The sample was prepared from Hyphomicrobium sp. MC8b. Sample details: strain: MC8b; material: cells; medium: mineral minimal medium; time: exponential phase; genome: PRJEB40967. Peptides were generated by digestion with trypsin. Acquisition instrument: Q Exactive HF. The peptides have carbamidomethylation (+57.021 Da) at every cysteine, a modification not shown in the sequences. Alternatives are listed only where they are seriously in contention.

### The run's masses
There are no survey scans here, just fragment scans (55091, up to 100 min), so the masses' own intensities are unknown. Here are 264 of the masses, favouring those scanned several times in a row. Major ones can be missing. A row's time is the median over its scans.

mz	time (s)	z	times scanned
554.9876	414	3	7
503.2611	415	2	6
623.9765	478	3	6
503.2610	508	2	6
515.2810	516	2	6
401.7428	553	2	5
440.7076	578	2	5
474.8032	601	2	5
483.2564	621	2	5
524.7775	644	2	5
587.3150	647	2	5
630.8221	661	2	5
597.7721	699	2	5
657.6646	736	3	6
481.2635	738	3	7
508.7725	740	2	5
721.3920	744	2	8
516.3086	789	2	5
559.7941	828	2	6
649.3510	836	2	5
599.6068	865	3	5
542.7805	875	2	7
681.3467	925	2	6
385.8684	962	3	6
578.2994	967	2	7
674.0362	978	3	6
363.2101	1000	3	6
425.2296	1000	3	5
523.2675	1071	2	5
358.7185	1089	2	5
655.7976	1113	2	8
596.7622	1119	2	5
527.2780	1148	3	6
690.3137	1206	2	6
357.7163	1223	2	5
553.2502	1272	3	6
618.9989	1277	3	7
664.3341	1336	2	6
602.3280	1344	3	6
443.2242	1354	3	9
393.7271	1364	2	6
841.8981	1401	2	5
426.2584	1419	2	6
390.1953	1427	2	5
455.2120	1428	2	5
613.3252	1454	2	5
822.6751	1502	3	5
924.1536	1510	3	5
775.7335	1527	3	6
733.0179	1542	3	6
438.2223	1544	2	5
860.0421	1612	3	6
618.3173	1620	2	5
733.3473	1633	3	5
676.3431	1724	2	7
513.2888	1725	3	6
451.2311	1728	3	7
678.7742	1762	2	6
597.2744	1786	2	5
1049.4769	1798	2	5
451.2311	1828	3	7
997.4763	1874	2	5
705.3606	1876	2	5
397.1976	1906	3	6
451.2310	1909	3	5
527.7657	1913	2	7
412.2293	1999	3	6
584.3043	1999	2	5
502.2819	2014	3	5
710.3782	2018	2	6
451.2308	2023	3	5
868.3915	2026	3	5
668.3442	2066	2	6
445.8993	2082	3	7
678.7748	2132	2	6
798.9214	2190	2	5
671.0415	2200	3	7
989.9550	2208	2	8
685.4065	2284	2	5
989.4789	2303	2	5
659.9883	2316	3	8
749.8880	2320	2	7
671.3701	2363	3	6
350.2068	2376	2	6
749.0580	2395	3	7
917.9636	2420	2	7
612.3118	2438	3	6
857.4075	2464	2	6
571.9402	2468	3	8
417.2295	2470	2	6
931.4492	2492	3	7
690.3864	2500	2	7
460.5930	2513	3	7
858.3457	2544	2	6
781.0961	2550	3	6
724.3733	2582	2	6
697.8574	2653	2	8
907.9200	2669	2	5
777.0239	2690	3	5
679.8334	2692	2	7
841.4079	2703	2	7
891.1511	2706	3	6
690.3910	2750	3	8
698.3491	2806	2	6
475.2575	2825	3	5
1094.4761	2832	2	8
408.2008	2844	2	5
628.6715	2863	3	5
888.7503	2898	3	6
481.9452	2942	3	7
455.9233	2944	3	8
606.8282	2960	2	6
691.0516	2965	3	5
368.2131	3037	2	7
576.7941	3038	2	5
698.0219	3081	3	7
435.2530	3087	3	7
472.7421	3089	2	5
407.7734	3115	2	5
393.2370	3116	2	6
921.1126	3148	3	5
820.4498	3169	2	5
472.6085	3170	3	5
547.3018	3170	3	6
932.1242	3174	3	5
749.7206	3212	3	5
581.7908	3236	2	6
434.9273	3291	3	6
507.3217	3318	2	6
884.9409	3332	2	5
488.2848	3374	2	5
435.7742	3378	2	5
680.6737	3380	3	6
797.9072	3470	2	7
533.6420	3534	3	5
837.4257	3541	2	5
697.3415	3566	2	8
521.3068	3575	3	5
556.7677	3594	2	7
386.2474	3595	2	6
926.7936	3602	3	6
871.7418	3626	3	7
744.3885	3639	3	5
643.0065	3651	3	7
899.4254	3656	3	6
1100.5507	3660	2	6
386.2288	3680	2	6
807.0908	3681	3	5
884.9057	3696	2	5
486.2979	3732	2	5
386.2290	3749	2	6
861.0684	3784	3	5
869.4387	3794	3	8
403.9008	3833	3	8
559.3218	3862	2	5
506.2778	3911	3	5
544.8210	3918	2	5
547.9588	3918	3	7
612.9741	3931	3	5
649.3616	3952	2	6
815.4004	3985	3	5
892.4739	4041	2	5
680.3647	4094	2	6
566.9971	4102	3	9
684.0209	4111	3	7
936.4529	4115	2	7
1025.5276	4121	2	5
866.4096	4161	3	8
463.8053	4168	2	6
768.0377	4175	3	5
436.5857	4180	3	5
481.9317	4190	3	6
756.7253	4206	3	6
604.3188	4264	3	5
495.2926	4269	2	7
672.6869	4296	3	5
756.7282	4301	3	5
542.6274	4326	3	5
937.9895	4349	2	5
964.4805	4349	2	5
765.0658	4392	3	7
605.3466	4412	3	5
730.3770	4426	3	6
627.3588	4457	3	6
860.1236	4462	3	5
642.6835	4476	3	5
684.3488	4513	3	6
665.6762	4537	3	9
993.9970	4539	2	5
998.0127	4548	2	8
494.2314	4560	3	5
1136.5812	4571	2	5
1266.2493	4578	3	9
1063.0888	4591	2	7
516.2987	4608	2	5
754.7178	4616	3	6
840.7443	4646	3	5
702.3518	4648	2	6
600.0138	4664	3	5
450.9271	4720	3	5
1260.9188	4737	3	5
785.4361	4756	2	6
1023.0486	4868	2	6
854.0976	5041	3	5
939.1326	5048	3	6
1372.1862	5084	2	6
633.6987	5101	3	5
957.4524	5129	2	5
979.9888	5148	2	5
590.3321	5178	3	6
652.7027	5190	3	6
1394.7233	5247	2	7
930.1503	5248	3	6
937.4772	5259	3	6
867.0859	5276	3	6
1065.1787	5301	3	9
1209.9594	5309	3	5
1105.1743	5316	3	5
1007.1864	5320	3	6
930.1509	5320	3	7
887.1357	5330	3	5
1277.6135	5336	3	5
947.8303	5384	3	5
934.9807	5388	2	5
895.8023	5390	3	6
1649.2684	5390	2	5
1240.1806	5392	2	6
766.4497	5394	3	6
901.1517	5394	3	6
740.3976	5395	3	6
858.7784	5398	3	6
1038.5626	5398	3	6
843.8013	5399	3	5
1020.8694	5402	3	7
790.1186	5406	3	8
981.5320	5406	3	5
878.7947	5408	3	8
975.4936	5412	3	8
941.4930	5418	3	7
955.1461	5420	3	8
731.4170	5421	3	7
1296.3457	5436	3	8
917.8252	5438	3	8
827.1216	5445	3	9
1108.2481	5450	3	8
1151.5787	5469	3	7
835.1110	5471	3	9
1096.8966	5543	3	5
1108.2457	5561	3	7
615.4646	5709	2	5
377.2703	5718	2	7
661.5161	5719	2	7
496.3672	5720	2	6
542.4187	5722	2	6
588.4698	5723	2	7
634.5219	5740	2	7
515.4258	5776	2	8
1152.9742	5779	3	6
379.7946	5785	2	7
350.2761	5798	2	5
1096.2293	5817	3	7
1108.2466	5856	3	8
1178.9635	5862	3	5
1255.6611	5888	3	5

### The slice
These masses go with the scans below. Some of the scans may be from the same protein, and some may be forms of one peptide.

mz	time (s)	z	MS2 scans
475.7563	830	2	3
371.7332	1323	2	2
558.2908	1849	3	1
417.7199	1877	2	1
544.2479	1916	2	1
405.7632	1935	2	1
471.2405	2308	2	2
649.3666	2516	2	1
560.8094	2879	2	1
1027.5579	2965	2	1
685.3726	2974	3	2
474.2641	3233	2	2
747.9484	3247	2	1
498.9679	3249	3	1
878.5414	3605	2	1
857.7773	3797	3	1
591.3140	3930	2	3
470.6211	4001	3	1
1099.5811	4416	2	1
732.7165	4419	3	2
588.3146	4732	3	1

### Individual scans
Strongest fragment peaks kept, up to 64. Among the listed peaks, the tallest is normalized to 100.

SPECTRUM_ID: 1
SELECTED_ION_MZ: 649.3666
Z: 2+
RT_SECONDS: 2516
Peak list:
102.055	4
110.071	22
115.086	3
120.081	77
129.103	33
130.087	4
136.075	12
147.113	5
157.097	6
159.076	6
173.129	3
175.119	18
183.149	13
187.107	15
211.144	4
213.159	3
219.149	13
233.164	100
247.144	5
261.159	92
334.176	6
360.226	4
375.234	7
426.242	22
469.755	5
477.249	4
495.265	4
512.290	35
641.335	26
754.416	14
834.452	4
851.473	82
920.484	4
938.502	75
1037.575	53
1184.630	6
Labelled peaks:
m/z 175.119: y1 +R
m/z 375.234: y3 +TV
m/z 512.290: y4 +H
m/z 641.335: y5 +E
m/z 754.416: y6 +I
m/z 851.473: y7 +P
m/z 426.242: y7²⁺
m/z 938.502: y8 +S
m/z 469.755: y8²⁺
m/z 1037.575: y9 +V
m/z 1184.630: y10 +F
m/z 261.159: b2 +IF
m/z 360.226: b3 +V
m/z 495.265: y4-NH3
m/z 834.452: y7-NH3
m/z 920.484: y8-H2O
m/z 233.164: a2
m/z 183.149: PI-CO internal
m/z 187.107: VS internal
m/z 211.144: PI internal
m/z 219.149: FV-CO internal
m/z 247.144: FV internal
m/z 334.176: FVS internal
m/z 102.055: imm(E)
m/z 110.071: imm(H)
m/z 120.081: imm(F)
What it could be:
1. IFVSPIEHTVR [0.99]
Protein: Nitrogen regulatory protein P-II (SAMN04488557_3300, A0A1I7NSQ5, Hyphomicrobium facile)

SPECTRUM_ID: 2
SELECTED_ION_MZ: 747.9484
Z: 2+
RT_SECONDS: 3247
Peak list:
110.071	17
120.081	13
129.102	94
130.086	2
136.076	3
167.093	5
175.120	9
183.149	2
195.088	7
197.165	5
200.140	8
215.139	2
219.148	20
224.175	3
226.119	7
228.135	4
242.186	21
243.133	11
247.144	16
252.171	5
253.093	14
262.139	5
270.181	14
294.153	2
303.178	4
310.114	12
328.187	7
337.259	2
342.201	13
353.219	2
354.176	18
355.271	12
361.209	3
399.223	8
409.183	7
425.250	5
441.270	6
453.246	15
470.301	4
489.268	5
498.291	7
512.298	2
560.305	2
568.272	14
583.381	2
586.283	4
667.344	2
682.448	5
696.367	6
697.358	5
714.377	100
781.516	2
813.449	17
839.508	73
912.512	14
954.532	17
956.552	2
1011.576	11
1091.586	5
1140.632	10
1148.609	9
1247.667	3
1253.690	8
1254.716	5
Labelled peaks:
m/z 262.139: y2 +DK
m/z 361.209: y3 +V
m/z 489.268: y4 +Q
m/z 560.305: y5 +A
m/z 714.377: y7 +PG
m/z 813.449: y8 +V
m/z 912.512: y9 +V
m/z 1011.576: y10 +V
m/z 1140.632: y11 +E
m/z 1253.690: y12 +I
m/z 242.186: b2 +IK
m/z 355.271: b3 +I
m/z 583.381: b5 +EV
m/z 682.448: b6 +V
m/z 781.516: b7 +V
m/z 129.102: y1-H2O
m/z 130.086: y1-NH3
m/z 696.367: y7-H2O
m/z 697.358: y7-NH3
m/z 224.175: b2-H2O
m/z 337.259: b3-H2O
m/z 226.119: PGA internal
m/z 328.187: EVV internal
m/z 342.201: IEV internal
m/z 353.219: VVPG internal
m/z 354.176: PGAQ internal
m/z 441.270: IEVV internal
m/z 453.246: PGAQV internal
m/z 568.272: PGAQVD internal
What it could be:
1. IKIEVVVPGAQVDK [0.99]
Protein: Nitrogen regulatory protein P-II (SAMN04488557_3300, A0A1I7NSQ5, Hyphomicrobium facile)

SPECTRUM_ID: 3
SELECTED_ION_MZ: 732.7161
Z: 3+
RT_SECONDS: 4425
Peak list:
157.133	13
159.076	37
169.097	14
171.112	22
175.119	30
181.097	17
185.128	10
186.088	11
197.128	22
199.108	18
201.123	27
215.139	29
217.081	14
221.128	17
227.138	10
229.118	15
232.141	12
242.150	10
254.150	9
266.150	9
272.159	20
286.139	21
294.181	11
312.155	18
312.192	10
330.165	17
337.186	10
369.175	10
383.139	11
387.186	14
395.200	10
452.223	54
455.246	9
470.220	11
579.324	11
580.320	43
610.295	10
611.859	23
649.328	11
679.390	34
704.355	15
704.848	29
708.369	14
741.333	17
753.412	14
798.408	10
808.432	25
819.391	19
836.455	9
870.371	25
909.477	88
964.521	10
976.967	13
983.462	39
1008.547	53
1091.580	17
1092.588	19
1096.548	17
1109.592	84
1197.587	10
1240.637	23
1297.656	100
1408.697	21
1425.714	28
Labelled peaks:
m/z 175.119: y1 +R
m/z 232.141: y2 +G
m/z 395.200: y3 +Y
m/z 452.223: y4 +G
m/z 580.320: y5 +K
m/z 679.390: y6 +V
m/z 808.432: y7 +E
m/z 909.477: y8 +T
m/z 455.246: y8²⁺
m/z 1008.547: y9 +V
m/z 1109.592: y10 +T
m/z 1240.637: y11 +M
m/z 1297.656: y12 +G
m/z 649.328: y12²⁺
m/z 1425.714: y13 +Q
m/z 798.408: y15²⁺ +GL
m/z 159.076: b2 +SA
m/z 272.159: b3 +L
m/z 1091.580: y10-H2O
m/z 1408.697: y13-NH3
m/z 704.355: y13-H2O²⁺
m/z 704.848: y13-NH3²⁺
m/z 254.150: b3-H2O
m/z 470.220: b5-H2O
m/z 753.412: b8-H2O
m/z 157.133: AL-CO internal
m/z 171.112: LG internal
m/z 185.128: AL internal
m/z 186.088: QG internal
m/z 197.128: LT-H2O internal
m/z 201.123: TV internal
m/z 215.139: LT internal
m/z 217.081: TD internal
m/z 229.118: DL internal
m/z 242.150: LQ internal
m/z 286.139: DLG internal
m/z 312.155: LTD-H2O internal
m/z 330.165: LTD internal
m/z 387.186: TDLG internal
m/z 1092.588: y10-H2O M+1
What it could be:
1. SALTDLGLQGMTVTEVKGYGR [0.98]
Protein: Nitrogen regulatory protein P-II (SAMN04488557_3300, A0A1I7NSQ5, Hyphomicrobium facile)

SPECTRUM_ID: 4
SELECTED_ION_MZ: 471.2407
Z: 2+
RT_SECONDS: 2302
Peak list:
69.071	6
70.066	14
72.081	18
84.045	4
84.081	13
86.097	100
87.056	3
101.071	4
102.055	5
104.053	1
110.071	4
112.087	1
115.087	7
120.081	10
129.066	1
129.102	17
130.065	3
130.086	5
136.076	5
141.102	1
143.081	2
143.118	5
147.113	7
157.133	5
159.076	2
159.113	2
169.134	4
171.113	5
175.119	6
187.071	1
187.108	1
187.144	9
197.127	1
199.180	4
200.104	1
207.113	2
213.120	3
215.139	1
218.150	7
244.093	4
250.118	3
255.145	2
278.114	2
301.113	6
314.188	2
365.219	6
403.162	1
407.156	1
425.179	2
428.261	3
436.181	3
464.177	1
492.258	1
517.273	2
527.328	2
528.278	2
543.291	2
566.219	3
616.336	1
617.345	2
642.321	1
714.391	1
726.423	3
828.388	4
Labelled peaks:
m/z 147.113: y1 +K
m/z 218.150: y2 +A
m/z 365.219: y3 +F
m/z 528.278: y4 +Y
m/z 642.321: y5 +N
m/z 828.388: y7 +GE
m/z 171.113: b2 +IG
m/z 129.102: y1-H2O
m/z 130.086: y1-NH3
m/z 143.118: a2
m/z 159.076: GE-CO internal
m/z 187.071: GE internal
m/z 244.093: EN internal
m/z 250.118: NY-CO internal
m/z 278.114: NY internal
m/z 301.113: GEN internal
m/z 407.156: ENY internal
m/z 425.179: NYF internal
m/z 464.177: GENY internal
m/z 84.045: imm(E-H2O)
m/z 84.081: imm(K-NH3)
m/z 86.097: imm(L/I)
m/z 87.056: imm(N)
m/z 102.055: imm(E)
m/z 120.081: imm(F)
m/z 136.076: imm(Y)
What it could be:
1. IGENYFAK [0.99]

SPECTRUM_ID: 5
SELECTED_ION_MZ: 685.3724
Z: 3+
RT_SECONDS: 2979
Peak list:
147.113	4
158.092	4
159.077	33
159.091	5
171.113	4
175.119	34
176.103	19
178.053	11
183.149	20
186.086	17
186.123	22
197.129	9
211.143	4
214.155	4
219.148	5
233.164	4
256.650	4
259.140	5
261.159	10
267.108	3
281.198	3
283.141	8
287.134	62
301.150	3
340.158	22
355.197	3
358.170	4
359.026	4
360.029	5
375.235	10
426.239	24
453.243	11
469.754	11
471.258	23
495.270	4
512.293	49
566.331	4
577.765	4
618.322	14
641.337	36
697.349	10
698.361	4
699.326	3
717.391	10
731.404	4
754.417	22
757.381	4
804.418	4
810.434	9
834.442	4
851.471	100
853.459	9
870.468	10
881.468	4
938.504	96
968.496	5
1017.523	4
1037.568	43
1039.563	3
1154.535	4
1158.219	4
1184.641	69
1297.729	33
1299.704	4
Compared with scan 1, the neutral mass is about 756.38 Da heavier. Recurring here: that scan's y5, y6, y7, y7²⁺, y8, y8²⁺, y9 and y10. Shifted by that mass: scan 1's b2 to 1017.523 (b10 here).
Labelled peaks:
m/z 175.119: y1 +R
m/z 375.235: y3 +TV
m/z 512.293: y4 +H
m/z 256.650: y4²⁺
m/z 641.337: y5 +E
m/z 754.417: y6 +I
m/z 851.471: y7 +P
m/z 426.239: y7²⁺
m/z 938.504: y8 +S
m/z 469.754: y8²⁺
m/z 1037.568: y9 +V
m/z 1184.641: y10 +F
m/z 1297.729: y11 +I
m/z 159.077: b2 +TG
m/z 287.134: b3 +Q
m/z 757.381: b8
m/z 870.468: b9 +I
m/z 1017.523: b10 +F
m/z 158.092: y1-NH3
m/z 495.270: y4-NH3
m/z 834.442: y7-NH3
m/z 259.140: a3
m/z 171.113: IG internal
m/z 183.149: PI-CO internal
m/z 186.086: GQ internal
m/z 186.123: GK internal
m/z 211.143: PI internal
m/z 233.164: IF-CO internal
m/z 261.159: IF internal
m/z 267.108: EH internal
m/z 301.150: DGK internal
m/z 358.170: GDGK internal
What it could be:
1. TGQIGDGKIFVSPIEHTVR [0.99]
Protein: Nitrogen regulatory protein P-II (SAMN04488557_3300, A0A1I7NSQ5, Hyphomicrobium facile)

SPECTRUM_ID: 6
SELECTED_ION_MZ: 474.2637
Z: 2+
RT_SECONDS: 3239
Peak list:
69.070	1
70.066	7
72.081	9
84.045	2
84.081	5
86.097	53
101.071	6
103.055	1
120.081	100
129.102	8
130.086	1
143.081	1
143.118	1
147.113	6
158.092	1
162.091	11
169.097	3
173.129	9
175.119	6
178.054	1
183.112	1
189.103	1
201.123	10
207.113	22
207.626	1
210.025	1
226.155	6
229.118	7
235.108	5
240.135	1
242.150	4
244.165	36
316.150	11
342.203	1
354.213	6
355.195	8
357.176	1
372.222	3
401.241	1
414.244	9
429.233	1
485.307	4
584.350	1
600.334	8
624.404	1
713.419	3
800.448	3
Labelled peaks:
m/z 147.113: y1 +K
m/z 244.165: y2 +P
m/z 372.222: y3 +Q
m/z 485.307: y4 +I
m/z 600.334: y5 +D
m/z 713.419: y6 +I
m/z 800.448: y7 +S
m/z 235.108: b2 +FS
m/z 129.102: y1-H2O
m/z 130.086: y1-NH3
m/z 226.155: y2-H2O
m/z 354.213: y3-H2O
m/z 355.195: y3-NH3
m/z 207.113: a2
m/z 173.129: SI-CO internal
m/z 183.112: SI-H2O internal
m/z 201.123: SI internal
m/z 229.118: ID internal
m/z 242.150: IQ internal
m/z 316.150: SID internal
m/z 342.203: IDI internal
m/z 357.176: DIQ internal
m/z 429.233: SIDI internal
m/z 70.066: imm(P)
m/z 84.045: imm(Q-NH3)
m/z 84.081: imm(K-NH3)
m/z 86.097: imm(L/I)
m/z 101.071: imm(Q)
m/z 120.081: imm(F)
What it could be:
1. FSIDIQPK [0.99]
Protein: Extracellular ligand-binding receptor (HYPDE_41128, N0B8E6, Hyphomicrobium denitrificans)

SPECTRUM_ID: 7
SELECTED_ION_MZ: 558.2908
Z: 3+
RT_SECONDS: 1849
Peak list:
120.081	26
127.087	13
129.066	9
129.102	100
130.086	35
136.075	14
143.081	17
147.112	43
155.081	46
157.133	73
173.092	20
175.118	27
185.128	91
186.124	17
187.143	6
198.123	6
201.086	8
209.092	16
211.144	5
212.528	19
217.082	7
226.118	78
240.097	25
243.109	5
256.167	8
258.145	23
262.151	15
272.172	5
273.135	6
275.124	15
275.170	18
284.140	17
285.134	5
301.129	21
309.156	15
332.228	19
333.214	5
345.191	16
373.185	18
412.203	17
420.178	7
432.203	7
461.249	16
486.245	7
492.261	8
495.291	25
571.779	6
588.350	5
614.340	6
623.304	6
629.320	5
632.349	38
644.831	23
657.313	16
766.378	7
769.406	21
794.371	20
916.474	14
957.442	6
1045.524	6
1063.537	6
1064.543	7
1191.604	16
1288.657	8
Labelled peaks:
m/z 147.112: y1 +K
m/z 332.228: y3 +GK
m/z 495.291: y4 +Y
m/z 632.349: y5 +H
m/z 769.406: y6 +H
m/z 916.474: y7 +F
m/z 1063.537: y8 +F
m/z 1191.604: y10 +GA
m/z 1288.657: y11 +P
m/z 644.831: y11²⁺
m/z 185.128: b2 +IA
m/z 256.167: b3 +A
m/z 129.102: y1-H2O
m/z 130.086: y1-NH3
m/z 157.133: a2
m/z 226.118: PGA internal
m/z 373.185: PGAF internal
m/z 432.203: FFH internal
m/z 486.245: HYGK internal
m/z 657.313: PGAFFH internal
m/z 120.081: imm(F)
m/z 136.075: imm(Y)
m/z 1064.543: y8 M+1
What it could be:
1. IAAEPGAFFHHYGKK [0.99]
Protein: N5-carboxyaminoimidazole ribonucleotide synthase (purK, N0B641, Hyphomicrobium denitrificans)

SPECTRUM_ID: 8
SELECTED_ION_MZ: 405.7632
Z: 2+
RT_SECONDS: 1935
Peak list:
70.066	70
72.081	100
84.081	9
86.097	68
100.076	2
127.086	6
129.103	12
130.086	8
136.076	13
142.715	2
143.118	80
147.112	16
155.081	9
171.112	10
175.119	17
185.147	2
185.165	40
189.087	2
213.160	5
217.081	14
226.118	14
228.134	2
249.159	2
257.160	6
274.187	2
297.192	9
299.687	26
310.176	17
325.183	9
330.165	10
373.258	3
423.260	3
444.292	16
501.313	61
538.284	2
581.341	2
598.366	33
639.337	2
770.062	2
Labelled peaks:
m/z 175.119: y1 +R
m/z 274.187: y2 +V
m/z 373.258: y3 +V
m/z 444.292: y4 +A
m/z 501.313: y5 +G
m/z 598.366: y6 +P
m/z 299.687: y6²⁺
m/z 213.160: b2 +VL
m/z 257.160: y2-NH3
m/z 581.341: y6-NH3
m/z 185.165: a2
m/z 127.086: PG-CO internal
m/z 143.118: AV-CO internal
m/z 155.081: PG internal
m/z 171.112: AV internal
m/z 226.118: PGA internal
m/z 228.134: GAV internal
m/z 70.066: imm(P)
m/z 72.081: imm(V)
m/z 86.097: imm(L/I)
What it could be:
1. VLPGAVVR [0.99]

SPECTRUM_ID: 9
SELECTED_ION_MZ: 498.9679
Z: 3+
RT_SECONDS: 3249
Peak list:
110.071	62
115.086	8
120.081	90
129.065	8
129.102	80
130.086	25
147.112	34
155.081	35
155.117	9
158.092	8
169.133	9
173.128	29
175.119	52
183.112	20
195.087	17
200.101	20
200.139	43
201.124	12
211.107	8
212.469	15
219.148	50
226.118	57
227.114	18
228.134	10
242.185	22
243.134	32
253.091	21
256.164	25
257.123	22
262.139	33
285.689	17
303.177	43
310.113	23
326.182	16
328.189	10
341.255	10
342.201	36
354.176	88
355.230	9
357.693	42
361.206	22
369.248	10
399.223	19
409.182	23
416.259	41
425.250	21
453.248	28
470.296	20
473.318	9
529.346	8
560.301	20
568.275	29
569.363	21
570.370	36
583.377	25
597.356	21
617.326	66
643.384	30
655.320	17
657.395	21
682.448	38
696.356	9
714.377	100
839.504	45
The same neutral mass as scan 2, in a different charge state and at about the same time. Recurring here: scan 2's b2, b5, b6, y2, y3, y5 and y7.
Labelled peaks:
m/z 147.112: y1 +K
m/z 262.139: y2 +D
m/z 361.206: y3 +V
m/z 560.301: y5 +AQ
m/z 617.326: y6 +G
m/z 714.377: y7 +P
m/z 357.693: y7²⁺
m/z 242.185: b2 +IK
m/z 583.377: b5 +IEV
m/z 682.448: b6 +V
m/z 129.102: y1-H2O
m/z 130.086: y1-NH3
m/z 696.356: y7-H2O
m/z 169.133: b3-H2O²⁺
m/z 226.118: PGA internal
m/z 257.123: GAQ internal
m/z 342.201: IEV internal
m/z 354.176: PGAQ internal
m/z 470.296: KIEV internal
What it could be:
1. IKIEVVVPGAQVDK [0.99]
Protein: Nitrogen regulatory protein P-II (SAMN04488557_3300, A0A1I7NSQ5, Hyphomicrobium facile)

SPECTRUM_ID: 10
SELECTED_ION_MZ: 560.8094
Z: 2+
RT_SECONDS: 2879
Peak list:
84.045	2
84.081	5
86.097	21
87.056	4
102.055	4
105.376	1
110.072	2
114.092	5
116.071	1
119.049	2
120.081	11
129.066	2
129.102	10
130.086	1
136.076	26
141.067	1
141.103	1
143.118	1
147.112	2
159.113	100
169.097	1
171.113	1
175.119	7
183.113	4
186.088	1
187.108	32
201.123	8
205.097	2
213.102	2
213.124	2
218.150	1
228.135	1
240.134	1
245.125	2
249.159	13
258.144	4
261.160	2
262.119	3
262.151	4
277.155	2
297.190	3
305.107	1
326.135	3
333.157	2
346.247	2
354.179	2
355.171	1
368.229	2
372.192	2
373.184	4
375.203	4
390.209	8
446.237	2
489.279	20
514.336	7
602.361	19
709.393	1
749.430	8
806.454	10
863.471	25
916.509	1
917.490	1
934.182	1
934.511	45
Labelled peaks:
m/z 175.119: y1 +R
m/z 262.151: y2 +S
m/z 390.209: y3 +Q
m/z 489.279: y4 +V
m/z 602.361: y5 +L
m/z 749.430: y6 +F
m/z 806.454: y7 +G
m/z 863.471: y8 +G
m/z 934.511: y9 +A
m/z 187.108: b2 +SV
m/z 258.144: b3 +A
m/z 372.192: b5 +GG
m/z 245.125: y2-NH3
m/z 373.184: y3-NH3
m/z 916.509: y9-H2O
m/z 917.490: y9-NH3
m/z 169.097: b2-H2O
m/z 240.134: b3-H2O
m/z 354.179: b5-H2O
m/z 159.113: a2
m/z 129.066: AG internal
m/z 143.118: VA-CO internal
m/z 171.113: VA internal
m/z 186.088: AGG internal
m/z 205.097: GF internal
m/z 228.135: VQ internal
m/z 261.160: FL internal
m/z 262.119: GGF internal
m/z 333.157: AGGF internal
m/z 375.203: GGFL internal
m/z 84.045: imm(Q-NH3)
m/z 86.097: imm(L/I)
m/z 120.081: imm(F)
What it could be:
1. SVAGGFLVQSR [0.99]
Protein: Bifunctional purine biosynthesis protein PurH (purH, A0A1I7NTW7, Hyphomicrobium facile)

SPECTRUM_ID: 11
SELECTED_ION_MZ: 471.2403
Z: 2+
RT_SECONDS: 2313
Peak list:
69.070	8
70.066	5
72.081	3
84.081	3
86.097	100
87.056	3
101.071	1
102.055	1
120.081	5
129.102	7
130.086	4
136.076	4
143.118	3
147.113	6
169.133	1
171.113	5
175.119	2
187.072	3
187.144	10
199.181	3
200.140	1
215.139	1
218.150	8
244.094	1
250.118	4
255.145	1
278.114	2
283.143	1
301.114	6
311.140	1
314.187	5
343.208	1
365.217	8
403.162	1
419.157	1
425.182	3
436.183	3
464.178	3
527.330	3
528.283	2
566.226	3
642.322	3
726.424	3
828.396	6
Same precursor as scan 4 and at about the same time. The peaks in common include scan 4's b2, y1, y2, y3, y4, y5 and y7.
Labelled peaks:
m/z 147.113: y1 +K
m/z 218.150: y2 +A
m/z 365.217: y3 +F
m/z 528.283: y4 +Y
m/z 642.322: y5 +N
m/z 828.396: y7 +GE
m/z 171.113: b2 +IG
m/z 129.102: y1-H2O
m/z 130.086: y1-NH3
m/z 200.140: y2-H2O
m/z 143.118: a2
m/z 187.072: GE internal
m/z 244.094: EN internal
m/z 250.118: NY-CO internal
m/z 278.114: NY internal
m/z 283.143: YF-CO internal
m/z 301.114: GEN internal
m/z 311.140: YF internal
m/z 425.182: NYF internal
m/z 464.178: GENY internal
m/z 84.081: imm(K-NH3)
m/z 86.097: imm(L/I)
m/z 87.056: imm(N)
m/z 102.055: imm(E)
m/z 120.081: imm(F)
m/z 136.076: imm(Y)
What it could be:
1. IGENYFAK [0.99]

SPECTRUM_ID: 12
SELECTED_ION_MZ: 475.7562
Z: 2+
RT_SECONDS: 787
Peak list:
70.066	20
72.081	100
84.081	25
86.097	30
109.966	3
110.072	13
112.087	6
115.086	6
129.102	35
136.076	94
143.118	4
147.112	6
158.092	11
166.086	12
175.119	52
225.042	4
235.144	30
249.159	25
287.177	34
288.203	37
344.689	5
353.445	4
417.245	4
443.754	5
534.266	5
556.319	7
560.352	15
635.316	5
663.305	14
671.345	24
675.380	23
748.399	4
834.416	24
Labelled peaks:
m/z 175.119: y1 +R
m/z 288.203: y2 +L
m/z 417.245: y3 +E
m/z 287.177: y4²⁺ +R
m/z 344.689: y5²⁺ +D
m/z 534.266: b4
m/z 663.305: b5 +E
m/z 158.092: y1-NH3
m/z 556.319: y4-NH3
m/z 671.345: y5-NH3
m/z 834.416: y6-NH3
m/z 235.144: a2
m/z 635.316: a5
m/z 72.081: imm(V)
m/z 86.097: imm(L/I)
m/z 112.087: imm(R-NH3)
m/z 136.076: imm(Y)
What it could be:
1. VYDRELR [0.90]

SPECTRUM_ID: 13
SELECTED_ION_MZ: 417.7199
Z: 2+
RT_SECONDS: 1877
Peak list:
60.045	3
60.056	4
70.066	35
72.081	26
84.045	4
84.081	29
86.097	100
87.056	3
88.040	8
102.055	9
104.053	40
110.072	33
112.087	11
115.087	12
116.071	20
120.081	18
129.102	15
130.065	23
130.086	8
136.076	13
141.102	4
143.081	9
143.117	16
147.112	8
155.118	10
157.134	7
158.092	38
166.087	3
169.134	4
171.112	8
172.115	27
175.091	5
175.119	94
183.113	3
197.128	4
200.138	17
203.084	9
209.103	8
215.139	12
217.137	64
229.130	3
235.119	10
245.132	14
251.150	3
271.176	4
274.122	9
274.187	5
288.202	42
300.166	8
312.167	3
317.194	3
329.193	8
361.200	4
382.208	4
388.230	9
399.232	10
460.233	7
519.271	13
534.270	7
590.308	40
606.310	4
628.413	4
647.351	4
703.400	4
Labelled peaks:
m/z 175.119: y1 +R
m/z 317.194: y3 +AA
m/z 388.230: y4 +A
m/z 519.271: y5 +M
m/z 590.308: y6 +A
m/z 703.400: y7 +L
m/z 245.132: b2 +ML
m/z 158.092: y1-NH3
m/z 229.130: y2-NH3
m/z 300.166: y3-NH3
m/z 217.137: a2
m/z 115.087: AA-CO internal
m/z 143.081: AA internal
m/z 175.091: AM-CO internal
m/z 203.084: AM internal
m/z 274.122: AMA internal
m/z 86.097: imm(L/I)
m/z 104.053: imm(M)
m/z 112.087: imm(R-NH3)
What it could be:
1. MLAMAAAR [0.99]
Protein: N5-carboxyaminoimidazole ribonucleotide synthase (purK, N0B641, Hyphomicrobium denitrificans)

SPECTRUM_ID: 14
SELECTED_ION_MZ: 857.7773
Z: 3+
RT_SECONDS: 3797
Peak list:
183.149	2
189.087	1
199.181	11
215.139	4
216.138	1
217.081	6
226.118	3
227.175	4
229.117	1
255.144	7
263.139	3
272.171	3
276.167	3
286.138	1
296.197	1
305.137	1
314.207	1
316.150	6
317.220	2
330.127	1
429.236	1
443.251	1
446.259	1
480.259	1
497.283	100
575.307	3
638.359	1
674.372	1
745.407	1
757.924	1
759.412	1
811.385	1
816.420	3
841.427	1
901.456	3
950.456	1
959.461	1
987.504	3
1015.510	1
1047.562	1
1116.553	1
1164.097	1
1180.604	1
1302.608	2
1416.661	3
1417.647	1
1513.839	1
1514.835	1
Labelled peaks: none made
What it could be: unidentified

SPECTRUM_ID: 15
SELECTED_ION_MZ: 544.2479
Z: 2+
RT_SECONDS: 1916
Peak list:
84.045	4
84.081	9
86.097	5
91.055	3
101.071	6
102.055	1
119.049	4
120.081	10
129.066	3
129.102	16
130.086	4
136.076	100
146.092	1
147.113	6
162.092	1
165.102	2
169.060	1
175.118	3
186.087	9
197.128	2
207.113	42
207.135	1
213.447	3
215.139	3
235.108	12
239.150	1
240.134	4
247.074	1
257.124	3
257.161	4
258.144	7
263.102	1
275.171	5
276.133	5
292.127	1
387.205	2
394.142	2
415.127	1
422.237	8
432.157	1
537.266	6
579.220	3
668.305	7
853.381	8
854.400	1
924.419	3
Labelled peaks:
m/z 147.113: y1 +K
m/z 275.171: y2 +Q
m/z 422.237: y3 +F
m/z 537.266: y4 +D
m/z 668.305: y5 +M
m/z 853.381: y7 +GQ
m/z 924.419: y8 +A
m/z 235.108: b2 +YA
m/z 292.127: b3 +G
m/z 129.102: y1-H2O
m/z 130.086: y1-NH3
m/z 257.161: y2-H2O
m/z 258.144: y2-NH3
m/z 207.113: a2
m/z 129.066: AG internal
m/z 186.087: GQ internal
m/z 247.074: MD internal
m/z 257.124: AGQ internal
m/z 263.102: DF internal
m/z 276.133: FQ internal
m/z 394.142: MDF internal
m/z 432.157: GQMD internal
m/z 84.045: imm(Q-NH3)
m/z 84.081: imm(K-NH3)
m/z 101.071: imm(Q)
m/z 120.081: imm(F)
m/z 136.076: imm(Y)
What it could be:
1. YAGQMDFQK [0.99]
Protein: GatB/YqeY domain-containing protein (SAMN04488557_4075, A0A1I7NWM0, Hyphomicrobium facile)

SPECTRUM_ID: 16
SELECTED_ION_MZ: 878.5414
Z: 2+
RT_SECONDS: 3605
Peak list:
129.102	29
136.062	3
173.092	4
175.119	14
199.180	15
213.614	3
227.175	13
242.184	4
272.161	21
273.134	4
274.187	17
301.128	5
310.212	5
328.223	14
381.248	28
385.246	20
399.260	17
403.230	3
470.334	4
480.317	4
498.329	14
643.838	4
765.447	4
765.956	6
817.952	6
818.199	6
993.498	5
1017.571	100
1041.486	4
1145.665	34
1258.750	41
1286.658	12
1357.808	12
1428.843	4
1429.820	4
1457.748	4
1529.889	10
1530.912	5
Labelled peaks:
m/z 175.119: y1 +R
m/z 274.187: y2 +V
m/z 403.230: y3 +E
m/z 1017.571: y8
m/z 1145.665: y9 +K
m/z 1258.750: y10 +I
m/z 1357.808: y11 +V
m/z 1428.843: y12 +A
m/z 1529.889: y13 +T
m/z 765.447: y13²⁺
m/z 227.175: b2 +LI
m/z 328.223: b3 +T
m/z 399.260: b4 +A
m/z 498.329: b5 +V
m/z 310.212: b3-H2O
m/z 381.248: b4-H2O
m/z 480.317: b5-H2O
m/z 199.180: a2
m/z 470.334: a5
m/z 173.092: TA internal
m/z 242.184: IK internal
m/z 272.161: TAV internal
m/z 385.246: ITAV internal
m/z 765.956: y13²⁺ M+1
What it could be:
1. LITAVIKPFKLEEVR [0.99]
Protein: Nitrogen regulatory protein P-II (SAMN04488557_3300, A0A1I7NSQ5, Hyphomicrobium facile)

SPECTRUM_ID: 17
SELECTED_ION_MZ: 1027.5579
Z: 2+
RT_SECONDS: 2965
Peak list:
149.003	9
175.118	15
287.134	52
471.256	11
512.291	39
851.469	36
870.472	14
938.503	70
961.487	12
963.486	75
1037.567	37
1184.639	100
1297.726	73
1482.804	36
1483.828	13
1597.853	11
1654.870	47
Same neutral mass as scan 5, at another charge and at about the same time. The peaks in common include scan 5's b9, y1, y4, y7, y8, y9, y10 and y11.
Labelled peaks:
m/z 175.118: y1 +R
m/z 512.291: y4 +HTV
m/z 851.469: y7 +PIE
m/z 938.503: y8 +S
m/z 1037.567: y9 +V
m/z 1184.639: y10 +F
m/z 1297.726: y11 +I
m/z 1597.853: y14 +DGK
m/z 1654.870: y15 +G
m/z 287.134: b3 +TGQ
m/z 870.472: b9
What it could be:
1. TGQIGDGKIFVSPIEHTVR [0.99]
Protein: Nitrogen regulatory protein P-II (SAMN04488557_3300, A0A1I7NSQ5, Hyphomicrobium facile)

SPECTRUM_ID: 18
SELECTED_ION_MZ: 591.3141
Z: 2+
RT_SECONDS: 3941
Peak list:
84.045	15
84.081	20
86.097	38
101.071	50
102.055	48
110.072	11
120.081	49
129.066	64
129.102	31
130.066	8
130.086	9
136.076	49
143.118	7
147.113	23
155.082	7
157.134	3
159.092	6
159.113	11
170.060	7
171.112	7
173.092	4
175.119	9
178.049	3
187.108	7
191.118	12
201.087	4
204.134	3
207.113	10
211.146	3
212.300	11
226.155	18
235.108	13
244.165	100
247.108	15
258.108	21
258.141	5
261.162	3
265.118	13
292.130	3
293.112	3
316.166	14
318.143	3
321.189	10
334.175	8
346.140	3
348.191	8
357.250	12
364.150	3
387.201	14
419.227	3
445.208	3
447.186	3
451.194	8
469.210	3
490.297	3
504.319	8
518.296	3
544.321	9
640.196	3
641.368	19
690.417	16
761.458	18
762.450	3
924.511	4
Labelled peaks:
m/z 147.113: y1 +K
m/z 244.165: y2 +P
m/z 357.250: y3 +L
m/z 504.319: y4 +F
m/z 690.417: y6 +VS
m/z 761.458: y7 +A
m/z 924.511: y8 +Y
m/z 129.066: b2 +GA
m/z 258.108: b3 +E
m/z 129.102: y1-H2O
m/z 130.086: y1-NH3
m/z 226.155: y2-H2O
m/z 101.071: a2
m/z 143.118: AV-CO internal
m/z 159.113: VS-CO internal
m/z 171.112: AV internal
m/z 173.092: AE-CO internal
m/z 187.108: VS internal
m/z 201.087: AE internal
m/z 207.113: YA-CO internal
m/z 211.146: LP internal
m/z 235.108: YA internal
m/z 261.162: FL internal
m/z 265.118: EY-CO internal
m/z 293.112: EY internal
m/z 334.175: YAV internal
m/z 346.140: AEY-H2O internal
m/z 348.191: SFL internal
m/z 364.150: AEY internal
m/z 84.045: imm(E-H2O)
m/z 84.081: imm(K-NH3)
m/z 86.097: imm(L/I)
m/z 102.055: imm(E)
m/z 120.081: imm(F)
m/z 136.076: imm(Y)
What it could be:
1. GAEYAVSFLPK [0.99]
Protein: Nitrogen regulatory protein P-II (SAMN04488557_3300, A0A1I7NSQ5, Hyphomicrobium facile)

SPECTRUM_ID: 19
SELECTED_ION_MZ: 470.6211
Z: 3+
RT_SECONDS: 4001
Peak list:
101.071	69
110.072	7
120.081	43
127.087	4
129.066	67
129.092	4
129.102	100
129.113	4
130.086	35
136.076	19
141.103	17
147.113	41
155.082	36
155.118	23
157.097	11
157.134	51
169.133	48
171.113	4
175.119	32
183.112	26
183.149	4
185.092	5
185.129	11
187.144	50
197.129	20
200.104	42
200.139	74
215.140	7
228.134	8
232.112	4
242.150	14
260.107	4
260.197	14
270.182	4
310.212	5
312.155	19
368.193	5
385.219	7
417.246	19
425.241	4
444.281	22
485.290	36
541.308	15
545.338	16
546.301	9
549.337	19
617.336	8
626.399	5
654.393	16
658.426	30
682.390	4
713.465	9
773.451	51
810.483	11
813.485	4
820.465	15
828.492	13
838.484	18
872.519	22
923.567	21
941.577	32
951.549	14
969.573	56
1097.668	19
Labelled peaks:
m/z 147.113: y1 +K
m/z 260.197: y2 +L
m/z 444.281: y4 +PS
m/z 713.465: y6 +RL
m/z 828.492: y7 +D
m/z 941.577: y8 +L
m/z 1097.668: y10 +GV
m/z 549.337: y10²⁺
m/z 129.066: b2 +GA
m/z 200.104: b3 +A
m/z 129.102: y1-H2O
m/z 130.086: y1-NH3
m/z 270.182: y5-H2O²⁺
m/z 810.483: y7-H2O
m/z 923.567: y8-H2O
m/z 101.071: a2
m/z 242.150: ALG internal
m/z 385.219: LDR internal
m/z 129.113: imm(R)
What it could be:
1. GAALGVLDRLPSLK [0.99]
Protein: 2-octaprenyl-3-methyl-6-methoxy-1,4-benzoquinol hydroxylase (SAMN04488557_3302, A0A1I7NSY8, Hyphomicrobium facile)
Likely interfering peptide: NITLPVDLKLER/3 at m/z 470.95, with y1 175.119, b2 228.134, y3 417.246, y4 545.338, y5 658.426, y6 773.451, y7 872.519, y8 969.573

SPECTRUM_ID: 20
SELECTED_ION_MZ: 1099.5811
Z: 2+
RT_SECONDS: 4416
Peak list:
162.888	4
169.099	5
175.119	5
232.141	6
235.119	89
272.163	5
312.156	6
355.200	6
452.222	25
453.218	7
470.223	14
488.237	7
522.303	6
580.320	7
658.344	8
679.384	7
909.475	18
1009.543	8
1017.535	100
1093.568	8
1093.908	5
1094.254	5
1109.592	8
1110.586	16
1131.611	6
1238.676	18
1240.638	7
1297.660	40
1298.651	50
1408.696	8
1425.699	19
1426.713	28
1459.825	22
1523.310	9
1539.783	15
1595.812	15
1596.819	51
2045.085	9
Labelled peaks:
m/z 175.119: y1 +R
m/z 232.141: y2 +G
m/z 452.222: y4 +GY
m/z 580.320: y5 +K
m/z 679.384: y6 +V
m/z 909.475: y8 +TE
m/z 1109.592: y10 +TV
m/z 1240.638: y11 +M
m/z 1297.660: y12 +G
m/z 1425.699: y13 +Q
m/z 1595.812: y15 +GL
m/z 272.163: b3 +SAL
m/z 488.237: b5 +TD
m/z 658.344: b7 +LG
m/z 1408.696: y13-NH3
m/z 355.200: b4-H2O
m/z 470.223: b5-H2O
m/z 1110.586: y10 M+1
m/z 1426.713: y13 M+1
m/z 1596.819: y15 M+1
What it could be:
1. SALTDLGLQGMTVTEVKGYGR via the M+2 peak [0.85]
2. other [0.15]
Protein: Nitrogen regulatory protein P-II (SAMN04488557_3300, A0A1I7NSQ5, Hyphomicrobium facile)

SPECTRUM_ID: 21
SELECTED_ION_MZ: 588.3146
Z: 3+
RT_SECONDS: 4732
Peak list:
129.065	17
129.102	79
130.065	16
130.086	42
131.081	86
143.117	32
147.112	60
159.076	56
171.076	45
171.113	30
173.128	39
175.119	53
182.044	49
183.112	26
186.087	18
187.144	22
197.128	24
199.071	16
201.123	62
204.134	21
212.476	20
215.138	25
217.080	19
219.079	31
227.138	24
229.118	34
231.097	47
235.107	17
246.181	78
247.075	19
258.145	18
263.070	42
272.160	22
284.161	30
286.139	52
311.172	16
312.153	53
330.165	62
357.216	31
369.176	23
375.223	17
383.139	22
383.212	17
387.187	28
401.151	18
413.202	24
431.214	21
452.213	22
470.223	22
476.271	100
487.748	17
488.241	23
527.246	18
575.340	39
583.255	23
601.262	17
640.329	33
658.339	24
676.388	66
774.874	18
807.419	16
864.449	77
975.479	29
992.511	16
Relative to scan 3, this peptide measures about 433.20 Da lighter. Recurring here: scan 3's b2 and b3. Moved by the same mass: scan 3's y5 to 147.112 (y1 here), y6 to 246.181 (y2 here), y7 to 375.223 (y3 here), y8 to 476.271 (y4 here), y9 to 575.340 (y5 here).
Labelled peaks:
m/z 147.112: y1 +K
m/z 246.181: y2 +V
m/z 375.223: y3 +E
m/z 476.271: y4 +T
m/z 575.340: y5 +V
m/z 676.388: y6 +T
m/z 864.449: y8 +GM
m/z 992.511: y9 +Q
m/z 159.076: b2 +SA
m/z 272.160: b3 +L
m/z 658.339: b7
m/z 129.102: y1-H2O
m/z 130.086: y1-NH3
m/z 357.216: y3-H2O
m/z 975.479: y9-NH3
m/z 487.748: y9-H2O²⁺
m/z 470.223: b5-H2O
m/z 640.329: b7-H2O
m/z 131.081: a2
m/z 286.139: DLG internal
m/z 312.153: LTD-H2O internal
m/z 330.165: LTD internal
m/z 387.187: TDLG internal
m/z 431.214: TVTE internal
What it could be:
1. SALTDLGLQGMTVTEVK [0.99]
Protein: Nitrogen regulatory protein P-II (SAMN04488557_3300, A0A1I7NSQ5, Hyphomicrobium facile)

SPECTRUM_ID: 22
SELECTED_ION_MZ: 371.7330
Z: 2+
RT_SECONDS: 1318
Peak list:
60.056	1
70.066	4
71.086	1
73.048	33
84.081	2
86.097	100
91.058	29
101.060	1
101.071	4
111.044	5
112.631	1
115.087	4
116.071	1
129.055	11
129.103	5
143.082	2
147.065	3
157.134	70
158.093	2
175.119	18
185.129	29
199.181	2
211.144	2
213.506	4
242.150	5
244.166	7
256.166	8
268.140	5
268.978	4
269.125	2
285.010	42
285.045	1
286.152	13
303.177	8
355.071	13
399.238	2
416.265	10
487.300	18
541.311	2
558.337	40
Labelled peaks:
m/z 175.119: y1 +R
m/z 303.177: y2 +Q
m/z 416.265: y3 +I
m/z 487.300: y4 +A
m/z 558.337: y5 +A
m/z 185.129: b2 +AL
m/z 256.166: b3 +A
m/z 158.093: y1-NH3
m/z 286.152: y2-NH3
m/z 399.238: y3-NH3
m/z 541.311: y5-NH3
m/z 157.134: a2
m/z 115.087: AA-CO internal
m/z 143.082: AA internal
m/z 242.150: IQ internal
m/z 86.097: imm(L/I)
m/z 101.071: imm(Q)
What it could be:
1. ALAAIQR [0.65]
2. AIAAIQR [0.30]
Protein: Nitrogen regulatory protein P-II (SAMN04488557_3300, A0A1I7NSQ5, Hyphomicrobium facile)

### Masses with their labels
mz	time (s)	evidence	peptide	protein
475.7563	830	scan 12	VYDRELR	-
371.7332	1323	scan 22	ALAAIQR (I or L uncertain)	Nitrogen regulatory protein P-II (A0A1I7NSQ5)
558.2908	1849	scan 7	IAAEPGAFFHHYGKK	purK
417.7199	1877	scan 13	MLAMAAAR	purK
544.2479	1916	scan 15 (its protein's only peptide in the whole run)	YAGQMDFQK	GatB/YqeY domain-containing protein (A0A1I7NWM0) (rests on one peptide)
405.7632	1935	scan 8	VLPGAVVR	-
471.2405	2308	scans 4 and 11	IGENYFAK	-
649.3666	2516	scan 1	IFVSPIEHTVR	Nitrogen regulatory protein P-II (A0A1I7NSQ5)
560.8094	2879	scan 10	SVAGGFLVQSR	purH
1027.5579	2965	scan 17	TGQIGDGKIFVSPIEHTVR	Nitrogen regulatory protein P-II (A0A1I7NSQ5)
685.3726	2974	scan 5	TGQIGDGKIFVSPIEHTVR	Nitrogen regulatory protein P-II (A0A1I7NSQ5)
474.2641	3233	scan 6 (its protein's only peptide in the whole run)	FSIDIQPK	Extracellular ligand-binding receptor (N0B8E6) (rests on one peptide)
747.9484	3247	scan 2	IKIEVVVPGAQVDK	Nitrogen regulatory protein P-II (A0A1I7NSQ5)
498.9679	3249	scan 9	IKIEVVVPGAQVDK	Nitrogen regulatory protein P-II (A0A1I7NSQ5)
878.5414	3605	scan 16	LITAVIKPFKLEEVR	Nitrogen regulatory protein P-II (A0A1I7NSQ5)
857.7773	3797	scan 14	unassigned	-
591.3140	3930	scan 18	GAEYAVSFLPK	Nitrogen regulatory protein P-II (A0A1I7NSQ5)
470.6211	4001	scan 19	GAALGVLDRLPSLK	2-octaprenyl-3-methyl-6-methoxy-1,4-benzoquinol hydroxylase (A0A1I7NSY8)
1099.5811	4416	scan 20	SALTDLGLQGMTVTEVKGYGR via the M+2 peak	Nitrogen regulatory protein P-II (A0A1I7NSQ5)
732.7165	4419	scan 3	SALTDLGLQGMTVTEVKGYGR	Nitrogen regulatory protein P-II (A0A1I7NSQ5)
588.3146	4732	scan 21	SALTDLGLQGMTVTEVK	Nitrogen regulatory protein P-II (A0A1I7NSQ5)

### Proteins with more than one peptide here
- Scans 1, 2, 3, 5, 9, 16, 17, 18, 20, 21 and 22: 8 peptides of Nitrogen regulatory protein P-II (SAMN04488557_3300, A0A1I7NSQ5, Hyphomicrobium facile). These scans cover residues 3-38, 48-79 and 83-101 of its 112 residues.
- Scans 7 and 13: 2 peptides of N5-carboxyaminoimidazole ribonucleotide synthase (purK, N0B641, Hyphomicrobium denitrificans). These scans cover residues 26-33 and 335-349 of its 366 residues.